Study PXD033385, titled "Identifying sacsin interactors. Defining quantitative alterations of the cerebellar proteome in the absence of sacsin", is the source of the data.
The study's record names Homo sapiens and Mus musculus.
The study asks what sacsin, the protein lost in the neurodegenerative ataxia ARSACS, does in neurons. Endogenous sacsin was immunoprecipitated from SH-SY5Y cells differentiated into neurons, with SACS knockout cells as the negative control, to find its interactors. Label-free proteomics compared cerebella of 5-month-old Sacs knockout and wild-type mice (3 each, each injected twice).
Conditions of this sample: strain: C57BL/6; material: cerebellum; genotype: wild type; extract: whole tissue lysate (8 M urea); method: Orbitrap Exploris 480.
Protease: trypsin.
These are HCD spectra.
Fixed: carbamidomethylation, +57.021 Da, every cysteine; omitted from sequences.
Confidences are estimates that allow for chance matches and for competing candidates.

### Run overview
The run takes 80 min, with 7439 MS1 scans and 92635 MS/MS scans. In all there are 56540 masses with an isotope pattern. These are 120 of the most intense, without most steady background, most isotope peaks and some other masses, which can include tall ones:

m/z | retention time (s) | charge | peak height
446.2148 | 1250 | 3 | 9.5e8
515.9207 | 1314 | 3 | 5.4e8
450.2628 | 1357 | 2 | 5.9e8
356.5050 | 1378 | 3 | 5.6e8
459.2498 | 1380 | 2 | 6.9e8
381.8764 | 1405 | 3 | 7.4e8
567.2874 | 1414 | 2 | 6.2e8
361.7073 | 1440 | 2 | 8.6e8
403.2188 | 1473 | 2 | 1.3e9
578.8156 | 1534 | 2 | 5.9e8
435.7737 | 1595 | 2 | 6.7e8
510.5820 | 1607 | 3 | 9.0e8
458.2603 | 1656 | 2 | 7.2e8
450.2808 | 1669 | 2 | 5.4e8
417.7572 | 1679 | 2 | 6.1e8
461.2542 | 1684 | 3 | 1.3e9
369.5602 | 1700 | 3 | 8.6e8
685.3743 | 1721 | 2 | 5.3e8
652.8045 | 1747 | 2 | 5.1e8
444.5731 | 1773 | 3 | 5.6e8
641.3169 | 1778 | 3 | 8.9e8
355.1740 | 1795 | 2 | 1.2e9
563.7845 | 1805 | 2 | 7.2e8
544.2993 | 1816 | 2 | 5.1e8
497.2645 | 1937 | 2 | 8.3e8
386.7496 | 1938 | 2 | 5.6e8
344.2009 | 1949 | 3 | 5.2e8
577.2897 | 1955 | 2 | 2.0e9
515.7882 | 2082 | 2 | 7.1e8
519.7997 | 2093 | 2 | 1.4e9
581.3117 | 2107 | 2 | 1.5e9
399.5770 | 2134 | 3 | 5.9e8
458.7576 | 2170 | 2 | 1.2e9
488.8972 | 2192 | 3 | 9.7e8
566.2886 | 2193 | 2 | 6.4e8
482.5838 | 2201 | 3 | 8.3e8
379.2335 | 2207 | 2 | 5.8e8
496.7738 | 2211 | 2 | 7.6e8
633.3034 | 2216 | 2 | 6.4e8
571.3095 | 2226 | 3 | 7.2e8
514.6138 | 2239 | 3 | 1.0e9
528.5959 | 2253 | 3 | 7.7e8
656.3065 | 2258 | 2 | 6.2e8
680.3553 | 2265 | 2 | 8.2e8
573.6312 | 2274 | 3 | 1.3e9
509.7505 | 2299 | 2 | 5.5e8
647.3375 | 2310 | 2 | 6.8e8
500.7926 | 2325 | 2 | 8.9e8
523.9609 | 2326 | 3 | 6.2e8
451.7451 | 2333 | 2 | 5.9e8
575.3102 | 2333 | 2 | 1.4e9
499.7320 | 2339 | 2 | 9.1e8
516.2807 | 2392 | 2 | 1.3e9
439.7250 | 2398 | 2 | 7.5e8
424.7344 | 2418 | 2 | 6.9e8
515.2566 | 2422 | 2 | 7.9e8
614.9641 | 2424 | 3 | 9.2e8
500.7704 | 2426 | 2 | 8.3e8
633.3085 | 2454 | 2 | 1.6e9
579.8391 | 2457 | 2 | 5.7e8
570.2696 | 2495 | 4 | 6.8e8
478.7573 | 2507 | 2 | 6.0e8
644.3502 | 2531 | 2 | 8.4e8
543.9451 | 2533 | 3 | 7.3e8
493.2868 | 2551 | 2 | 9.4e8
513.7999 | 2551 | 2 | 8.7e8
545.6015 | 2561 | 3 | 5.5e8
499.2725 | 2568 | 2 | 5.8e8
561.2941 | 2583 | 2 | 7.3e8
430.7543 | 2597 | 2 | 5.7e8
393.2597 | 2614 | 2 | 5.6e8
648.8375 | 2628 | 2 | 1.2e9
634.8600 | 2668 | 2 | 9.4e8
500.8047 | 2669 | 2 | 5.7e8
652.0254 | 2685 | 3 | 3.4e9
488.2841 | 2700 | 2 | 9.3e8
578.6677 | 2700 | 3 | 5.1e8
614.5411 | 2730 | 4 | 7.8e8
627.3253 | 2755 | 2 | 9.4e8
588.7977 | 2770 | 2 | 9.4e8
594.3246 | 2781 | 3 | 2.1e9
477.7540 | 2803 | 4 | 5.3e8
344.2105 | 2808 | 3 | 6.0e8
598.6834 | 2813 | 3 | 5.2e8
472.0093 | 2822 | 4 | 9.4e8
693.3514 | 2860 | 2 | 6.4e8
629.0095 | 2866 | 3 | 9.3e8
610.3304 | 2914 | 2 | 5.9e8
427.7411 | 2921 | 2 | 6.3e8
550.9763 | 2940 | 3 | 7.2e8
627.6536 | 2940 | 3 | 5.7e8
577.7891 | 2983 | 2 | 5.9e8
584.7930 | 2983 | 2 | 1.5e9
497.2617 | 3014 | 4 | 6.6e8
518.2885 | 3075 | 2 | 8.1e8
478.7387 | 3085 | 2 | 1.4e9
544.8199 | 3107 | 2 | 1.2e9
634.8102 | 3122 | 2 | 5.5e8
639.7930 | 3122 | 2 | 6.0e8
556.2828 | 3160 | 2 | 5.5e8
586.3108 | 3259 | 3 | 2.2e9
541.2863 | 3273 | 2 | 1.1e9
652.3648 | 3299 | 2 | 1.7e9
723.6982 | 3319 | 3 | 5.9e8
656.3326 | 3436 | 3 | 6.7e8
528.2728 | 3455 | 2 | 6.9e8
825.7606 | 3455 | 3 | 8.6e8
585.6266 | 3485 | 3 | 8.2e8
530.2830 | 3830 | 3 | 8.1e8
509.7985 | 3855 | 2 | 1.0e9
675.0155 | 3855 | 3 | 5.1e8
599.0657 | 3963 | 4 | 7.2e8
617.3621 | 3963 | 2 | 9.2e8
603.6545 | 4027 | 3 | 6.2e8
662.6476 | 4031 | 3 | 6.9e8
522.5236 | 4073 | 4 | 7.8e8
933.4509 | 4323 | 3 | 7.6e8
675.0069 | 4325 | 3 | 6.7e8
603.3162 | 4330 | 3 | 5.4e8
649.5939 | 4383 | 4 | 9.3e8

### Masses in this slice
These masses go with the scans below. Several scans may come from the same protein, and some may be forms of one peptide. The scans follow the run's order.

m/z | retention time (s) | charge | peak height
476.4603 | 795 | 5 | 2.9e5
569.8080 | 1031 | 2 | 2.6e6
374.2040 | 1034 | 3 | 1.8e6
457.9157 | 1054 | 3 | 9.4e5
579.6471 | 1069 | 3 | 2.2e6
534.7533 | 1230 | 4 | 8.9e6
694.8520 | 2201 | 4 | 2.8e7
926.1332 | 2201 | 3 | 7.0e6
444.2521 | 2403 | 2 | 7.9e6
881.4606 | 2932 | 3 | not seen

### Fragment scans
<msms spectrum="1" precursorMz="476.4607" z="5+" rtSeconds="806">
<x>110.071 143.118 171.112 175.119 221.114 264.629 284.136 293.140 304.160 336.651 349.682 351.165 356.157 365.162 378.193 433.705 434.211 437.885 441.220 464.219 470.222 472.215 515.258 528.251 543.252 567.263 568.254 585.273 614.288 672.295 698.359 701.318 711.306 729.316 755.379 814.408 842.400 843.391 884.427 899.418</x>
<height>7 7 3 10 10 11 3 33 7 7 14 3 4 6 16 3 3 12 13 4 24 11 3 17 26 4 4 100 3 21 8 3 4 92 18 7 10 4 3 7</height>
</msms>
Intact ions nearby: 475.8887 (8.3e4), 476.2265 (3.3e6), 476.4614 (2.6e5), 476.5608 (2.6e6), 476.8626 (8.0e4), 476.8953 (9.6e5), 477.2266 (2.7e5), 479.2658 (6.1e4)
Best hit: no peptide assigned
Some peaks fit a peptide that may have been co-isolated: DREAAEGLGSHER, charge 3, m/z 476.23; its peaks: 175.119 [y1] | 304.160 [y2] | 441.220 [y3] | 472.215 [b4] | 528.251 [y4] | 543.252 [b5] | 585.273 [y5] | 672.295 [b6] | 698.359 [y6] | 729.316 [b7] | 755.379 [y7] | 842.400 [b8] | 884.427 [y8] | 899.418 [b9]

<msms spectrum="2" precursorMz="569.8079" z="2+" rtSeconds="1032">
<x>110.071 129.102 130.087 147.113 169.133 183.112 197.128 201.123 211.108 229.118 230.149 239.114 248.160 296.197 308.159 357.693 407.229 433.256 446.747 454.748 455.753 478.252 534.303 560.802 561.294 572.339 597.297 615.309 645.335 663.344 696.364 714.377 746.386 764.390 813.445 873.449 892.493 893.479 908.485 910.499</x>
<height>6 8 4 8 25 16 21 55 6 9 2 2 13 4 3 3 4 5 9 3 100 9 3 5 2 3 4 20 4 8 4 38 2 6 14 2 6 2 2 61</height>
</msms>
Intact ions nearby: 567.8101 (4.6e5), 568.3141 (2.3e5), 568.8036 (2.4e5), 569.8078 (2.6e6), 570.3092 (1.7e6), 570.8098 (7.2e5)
Best hit: EVPVVHTETK (confident, 99%)
From: Band 4.1-like protein 3 (Epb41l3, Q9WV92)
Fragment assignments: 110.071 [immonium H] | 129.102 [y1-H2O] | 130.087 [y1-NH3] | 147.113 [y1] | 169.133 [VP-CO internal] | 197.128 [VP internal] | 201.123 [a2] | 211.108 [b2-H2O] | 229.118 [b2] | 230.149 [y2-H2O] | 239.114 [HT internal] | 248.160 [y2] | 296.197 [VPV internal] | 308.159 [y5(2+)] | 357.693 [y6(2+)] | 407.229 [y7(2+)] | 433.256 [PVVH internal] | 446.747 [y8-H2O(2+)] | 455.753 [y8(2+)] | 478.252 [y4] | 534.303 [PVVHT internal] | 560.802 [precursor-H2O(2+)] | 561.294 [precursor-NH3(2+)] | 597.297 [y5-H2O] | 615.309 [y5] | 663.344 [PVVHTE internal] | 696.364 [y6-H2O] | 714.377 [y6] | 813.445 [y7] | 873.449 [b8-H2O] | 892.493 [y8-H2O] | 893.479 [y8-NH3] | 910.499 [y8]

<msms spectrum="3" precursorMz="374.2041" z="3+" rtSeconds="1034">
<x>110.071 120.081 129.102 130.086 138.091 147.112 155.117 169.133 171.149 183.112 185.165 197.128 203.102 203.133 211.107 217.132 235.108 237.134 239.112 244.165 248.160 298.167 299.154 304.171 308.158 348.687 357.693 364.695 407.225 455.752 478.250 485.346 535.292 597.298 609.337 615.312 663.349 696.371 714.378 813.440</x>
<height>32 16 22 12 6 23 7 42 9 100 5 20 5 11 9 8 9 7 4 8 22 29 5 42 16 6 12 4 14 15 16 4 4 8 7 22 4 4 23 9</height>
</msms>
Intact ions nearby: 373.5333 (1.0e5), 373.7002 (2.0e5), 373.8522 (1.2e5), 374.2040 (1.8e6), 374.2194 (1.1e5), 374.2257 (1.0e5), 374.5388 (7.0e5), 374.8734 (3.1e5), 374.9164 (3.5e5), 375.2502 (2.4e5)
Against scan 2, this peptide measures about 18.01 Da lighter. Shared peaks include scan 2's y1, y2, y4, y5, y6, y6(2+), y7 and y8(2+). Moved by the same mass: that scan's b2 to 211.107.
Best hit: (pyro)-EVPVVHTETK (likely, 75%) / another sequence or form (unlikely, 25%)
From: Band 4.1-like protein 3 (Epb41l3, Q9WV92), if the peptide is right
Fragment assignments: 110.071 [immonium H] | 129.102 [y1-H2O] | 130.086 [y1-NH3] | 147.112 [y1] | 169.133 [VP-CO internal] | 183.112 [a2] | 197.128 [VP internal] | 211.107 [b2] | 237.134 [VH internal] | 239.112 [HT internal] | 248.160 [y2] | 299.154 [y5-H2O(2+)] | 304.171 [y8(3+)] | 308.158 [b3] | 348.687 [y6-H2O(2+)] | 357.693 [y6(2+)] | 407.225 [b4] | 455.752 [y8(2+)] | 478.250 [y4] | 597.298 [y5-H2O] | 615.312 [y5] | 663.349 [PVVHTE internal] | 696.371 [y6-H2O] | 714.378 [y6] | 813.440 [y7]

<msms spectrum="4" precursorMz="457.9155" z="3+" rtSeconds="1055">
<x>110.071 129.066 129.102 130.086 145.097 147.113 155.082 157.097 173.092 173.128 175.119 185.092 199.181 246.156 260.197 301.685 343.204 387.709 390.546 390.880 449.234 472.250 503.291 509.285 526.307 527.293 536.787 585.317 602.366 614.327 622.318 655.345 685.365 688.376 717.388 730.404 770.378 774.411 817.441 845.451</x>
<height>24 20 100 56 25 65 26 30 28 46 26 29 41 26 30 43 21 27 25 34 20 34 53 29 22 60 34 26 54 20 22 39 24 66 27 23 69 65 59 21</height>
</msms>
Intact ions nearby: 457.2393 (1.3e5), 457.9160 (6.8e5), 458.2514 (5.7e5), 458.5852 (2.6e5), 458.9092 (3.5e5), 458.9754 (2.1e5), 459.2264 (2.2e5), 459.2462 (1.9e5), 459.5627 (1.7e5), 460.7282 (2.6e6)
Best hit: SRVPSAGDVERAK (confident, 99%)
From: Mitochondrial import receptor subunit TOM34 (Tomm34, Q9CYG7)
Fragment assignments: 129.066 [AG internal] | 129.102 [y1-H2O] | 130.086 [y1-NH3] | 147.113 [y1] | 157.097 [PS-CO internal] | 185.092 [PS internal] | 301.685 [y5(2+)] | 387.709 [y7(2+)] | 503.291 [y4] | 509.285 [b5-H2O] | 527.293 [b5] | 602.366 [y5] | 655.345 [b7] | 717.388 [y6] | 770.378 [b8] | 774.411 [y7] | 845.451 [y8]
Probably co-isolated: RAGLQASAAAPEAR, charge 3, m/z 456.92; its peaks: 175.119 [y1] | 246.156 [y2] | 472.250 [y4] | 526.307 [b5] | 614.327 [y6] | 685.365 [y7]

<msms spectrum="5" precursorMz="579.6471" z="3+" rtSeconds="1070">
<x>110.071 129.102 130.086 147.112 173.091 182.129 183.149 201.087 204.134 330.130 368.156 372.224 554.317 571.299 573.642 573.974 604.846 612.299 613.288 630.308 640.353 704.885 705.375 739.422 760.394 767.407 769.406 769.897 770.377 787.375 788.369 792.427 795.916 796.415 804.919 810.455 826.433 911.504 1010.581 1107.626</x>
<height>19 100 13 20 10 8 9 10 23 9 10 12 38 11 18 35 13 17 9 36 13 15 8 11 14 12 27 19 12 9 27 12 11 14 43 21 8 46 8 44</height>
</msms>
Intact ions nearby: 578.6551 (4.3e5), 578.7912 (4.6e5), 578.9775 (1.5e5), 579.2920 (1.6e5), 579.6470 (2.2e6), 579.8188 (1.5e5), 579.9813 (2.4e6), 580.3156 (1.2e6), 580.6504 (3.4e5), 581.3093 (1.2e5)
Best hit: KAEEATPVTALRHEGK (confident, 99%)
From: Band 4.1-like protein 3 (Epb41l3, Q9WV92)
Fragment assignments: 110.071 [immonium H] | 129.102 [y1-H2O] | 130.086 [y1-NH3] | 147.112 [y1] | 173.091 [AT internal] | 182.129 [b2-H2O] | 201.087 [AE internal] | 204.134 [y2] | 330.130 [AEE internal] | 554.317 [y10(2+)] | 573.642 [precursor-H2O(3+)] | 573.974 [precursor-NH3(3+)] | 604.846 [y11(2+)] | 612.299 [b6-H2O] | 613.288 [b6-NH3] | 630.308 [b6] | 640.353 [y12(2+)] | 704.885 [y13(2+)] | 739.422 [y6] | 760.394 [y14-H2O(2+)] | 767.407 [b14(2+)] | 769.406 [y14(2+)] | 795.916 [b15(2+)] | 796.415 [y15-NH3(2+)] | 804.919 [y15(2+)] | 810.455 [y7] | 826.433 [b8] | 911.504 [y8] | 1010.581 [y9] | 1107.626 [y10]

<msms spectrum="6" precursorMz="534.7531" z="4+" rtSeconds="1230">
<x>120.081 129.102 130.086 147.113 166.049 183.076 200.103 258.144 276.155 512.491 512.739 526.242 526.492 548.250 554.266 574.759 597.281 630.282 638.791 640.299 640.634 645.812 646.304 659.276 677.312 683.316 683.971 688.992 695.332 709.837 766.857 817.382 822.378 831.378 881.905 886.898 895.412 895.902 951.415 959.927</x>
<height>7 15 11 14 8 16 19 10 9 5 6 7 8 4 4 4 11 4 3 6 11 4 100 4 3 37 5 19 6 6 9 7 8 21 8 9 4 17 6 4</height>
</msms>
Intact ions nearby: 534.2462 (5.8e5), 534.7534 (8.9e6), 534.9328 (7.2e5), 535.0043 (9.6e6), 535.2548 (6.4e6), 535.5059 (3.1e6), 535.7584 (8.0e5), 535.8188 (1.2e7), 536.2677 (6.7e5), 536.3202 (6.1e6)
Best hit: AQFERDLQTRDEQNEEK (confident, 99%)
From: Myosin-10 (Myh10, Q61879)
Fragment assignments: 120.081 [immonium F] | 129.102 [y1-H2O] | 130.086 [y1-NH3] | 147.113 [y1] | 183.076 [b2-NH3] | 200.103 [b2] | 258.144 [y2-H2O] | 276.155 [y2] | 554.266 [y13(3+)] | 574.759 [y9(2+)] | 597.281 [y14(3+)] | 638.791 [y10(2+)] | 646.304 [y15(3+)] | 688.992 [y16(3+)] | 695.332 [y11(2+)] | 822.378 [y13-NH3(2+)] | 886.898 [y14-NH3(2+)] | 895.412 [y14(2+)]

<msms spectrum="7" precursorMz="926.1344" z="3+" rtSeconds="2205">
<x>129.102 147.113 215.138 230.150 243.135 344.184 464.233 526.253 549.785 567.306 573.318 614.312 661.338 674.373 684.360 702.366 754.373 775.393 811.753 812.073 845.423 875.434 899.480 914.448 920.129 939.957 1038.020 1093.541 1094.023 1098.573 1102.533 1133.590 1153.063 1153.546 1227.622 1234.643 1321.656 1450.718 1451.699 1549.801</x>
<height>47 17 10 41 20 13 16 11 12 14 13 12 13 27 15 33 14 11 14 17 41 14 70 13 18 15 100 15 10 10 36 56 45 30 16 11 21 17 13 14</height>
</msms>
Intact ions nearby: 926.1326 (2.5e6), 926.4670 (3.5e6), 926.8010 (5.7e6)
Best hit: LETKTEPVEAEVESTPHPQPLSTEK (confident, 99%)
From: Band 4.1-like protein 3 (Epb41l3, Q9WV92)
Fragment assignments: 129.102 [y1-H2O] | 147.113 [y1] | 215.138 [a2] | 230.150 [TK internal] | 243.135 [b2] | 344.184 [b3] | 464.233 [y4] | 526.253 [PVEAE internal] | 549.785 [b10(2+)] | 567.306 [y10(2+)] | 573.318 [b5] | 614.312 [b11(2+)] | 661.338 [y12(2+)] | 674.373 [y6] | 684.360 [b6-H2O] | 702.366 [b6] | 775.393 [y14(2+)] | 845.423 [y23(3+)] | 875.434 [y16(2+)] | 899.480 [y8] | 920.129 [precursor-H2O(3+)] | 939.957 [y17(2+)] | 1038.020 [y19(2+)] | 1093.541 [y20-H2O(2+)] | 1094.023 [y20-NH3(2+)] | 1098.573 [b10] | 1102.533 [y20(2+)] | 1133.590 [y10] | 1153.063 [y21(2+)] | 1227.622 [b11] | 1234.643 [y11] | 1321.656 [y12] | 1450.718 [y13] | 1549.801 [y14]

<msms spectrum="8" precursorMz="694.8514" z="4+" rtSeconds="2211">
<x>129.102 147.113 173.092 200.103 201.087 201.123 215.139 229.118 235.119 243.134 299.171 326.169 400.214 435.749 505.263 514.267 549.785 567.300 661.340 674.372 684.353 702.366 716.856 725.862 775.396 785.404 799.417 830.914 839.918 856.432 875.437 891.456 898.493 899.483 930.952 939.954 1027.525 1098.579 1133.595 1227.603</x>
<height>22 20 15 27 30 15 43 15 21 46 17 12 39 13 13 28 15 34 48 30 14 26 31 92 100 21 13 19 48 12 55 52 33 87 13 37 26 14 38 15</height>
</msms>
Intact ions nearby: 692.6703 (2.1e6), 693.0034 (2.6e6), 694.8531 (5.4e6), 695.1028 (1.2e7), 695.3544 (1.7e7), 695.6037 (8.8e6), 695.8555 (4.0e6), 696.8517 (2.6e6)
Same neutral mass as scan 7, at another charge and at about the same time. Recurring here: that scan's y6, y8, y10, y10(2+), y12(2+), y14(2+), y16(2+) and y17(2+).
Best hit: LETKTEPVEAEVESTPHPQPLSTEK (confident, 99%)
From: Band 4.1-like protein 3 (Epb41l3, Q9WV92)
Fragment assignments: 129.102 [y1-H2O] | 147.113 [y1] | 173.092 [EA-CO internal] | 201.087 [EA internal] | 201.123 [LS internal] | 215.139 [a2] | 229.118 [VE internal] | 235.119 [PH internal] | 243.134 [b2] | 326.169 [b3-H2O] | 400.214 [b7(2+)] | 505.263 [b9-H2O(2+)] | 514.267 [b9(2+)] | 549.785 [b10(2+)] | 567.300 [y10(2+)] | 661.340 [y12(2+)] | 674.372 [y6] | 684.353 [b6-H2O] | 702.366 [b6] | 716.856 [y13-H2O(2+)] | 725.862 [y13(2+)] | 775.396 [y14(2+)] | 785.404 [y7-NH3] | 799.417 [b7] | 830.914 [y15-H2O(2+)] | 839.918 [y15(2+)] | 875.437 [y16(2+)] | 898.493 [b8] | 899.483 [y8] | 930.952 [b17-NH3(2+)] | 939.954 [y17(2+)] | 1027.525 [b9] | 1133.595 [y10] | 1227.603 [b11]

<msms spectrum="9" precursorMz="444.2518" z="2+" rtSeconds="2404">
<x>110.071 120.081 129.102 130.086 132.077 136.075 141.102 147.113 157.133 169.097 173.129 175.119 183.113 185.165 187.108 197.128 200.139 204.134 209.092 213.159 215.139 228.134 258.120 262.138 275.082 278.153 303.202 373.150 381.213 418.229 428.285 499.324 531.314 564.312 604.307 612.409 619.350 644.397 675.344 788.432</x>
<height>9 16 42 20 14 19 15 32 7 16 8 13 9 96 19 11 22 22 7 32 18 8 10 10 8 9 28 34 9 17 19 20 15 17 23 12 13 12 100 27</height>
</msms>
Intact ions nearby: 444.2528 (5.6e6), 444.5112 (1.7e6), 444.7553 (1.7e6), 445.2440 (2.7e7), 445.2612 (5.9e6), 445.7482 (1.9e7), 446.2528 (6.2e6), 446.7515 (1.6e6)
Best hit: VLAWDVGK (confident, 99%)
From: AP-3 complex subunit mu-1 (Ap3m1, Q9JKC8)
Fragment assignments: 129.102 [y1-H2O] | 130.086 [y1-NH3] | 147.113 [y1] | 185.165 [a2] | 187.108 [y2-NH3] | 204.134 [y2] | 213.159 [b2] | 303.202 [y3] | 373.150 [AWD internal] | 418.229 [y4] | 604.307 [y5] | 675.344 [y6] | 788.432 [y7]

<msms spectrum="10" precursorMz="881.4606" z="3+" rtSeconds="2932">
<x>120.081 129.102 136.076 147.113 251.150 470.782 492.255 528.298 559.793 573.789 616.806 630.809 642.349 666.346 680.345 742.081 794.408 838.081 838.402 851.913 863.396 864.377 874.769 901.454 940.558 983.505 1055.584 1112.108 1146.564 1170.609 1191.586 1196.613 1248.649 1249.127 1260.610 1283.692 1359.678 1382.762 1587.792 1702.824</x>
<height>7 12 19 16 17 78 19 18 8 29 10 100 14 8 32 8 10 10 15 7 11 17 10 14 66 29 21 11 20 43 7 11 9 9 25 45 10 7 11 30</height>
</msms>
Best hit: LHGVRDYAAYNVLDDPELRQGIK (probable, 90%)
From: Glutaredoxin-related protein 5, mitochondrial (Glrx5, Q80Y14)
Fragment assignments: 129.102 [y1-H2O] | 136.076 [immonium Y] | 147.113 [y1] | 251.150 [b2] | 470.782 [y8(2+)] | 492.255 [b9(2+)] | 528.298 [y9(2+)] | 573.789 [b10(2+)] | 630.809 [b11(2+)] | 642.349 [y11(2+)] | 680.345 [b12(2+)] | 851.913 [b15(2+)] | 940.558 [y8] | 983.505 [b9] | 1055.584 [y9] | 1146.564 [b10] | 1170.609 [y10] | 1196.613 [y21(2+)] | 1260.610 [b11] | 1283.692 [y11] | 1359.678 [b12] | 1382.762 [y12] | 1587.792 [b14] | 1702.824 [b15]

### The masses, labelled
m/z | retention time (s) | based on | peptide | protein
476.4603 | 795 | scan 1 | unknown | -
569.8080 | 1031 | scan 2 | EVPVVHTETK | Epb41l3
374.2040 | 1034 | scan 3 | (pyro)-EVPVVHTETK (uncertain) | Epb41l3, if the peptide is right
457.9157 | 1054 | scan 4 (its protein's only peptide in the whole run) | SRVPSAGDVERAK | Tomm34 (rests on one peptide)
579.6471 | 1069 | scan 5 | KAEEATPVTALRHEGK | Epb41l3
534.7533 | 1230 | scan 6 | AQFERDLQTRDEQNEEK | Myh10
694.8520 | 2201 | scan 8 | LETKTEPVEAEVESTPHPQPLSTEK | Epb41l3
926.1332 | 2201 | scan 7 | LETKTEPVEAEVESTPHPQPLSTEK | Epb41l3
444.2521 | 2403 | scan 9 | VLAWDVGK | Ap3m1
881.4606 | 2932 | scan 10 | LHGVRDYAAYNVLDDPELRQGIK | Glrx5

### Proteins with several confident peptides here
- Scans 2, 5, 7 and 8: 3 peptides of Band 4.1-like protein 3 (Epb41l3, Q9WV92). These scans cover residues 513-528, 665-689 and 816-825 of its 929 residues. Scan 3 may belong here too.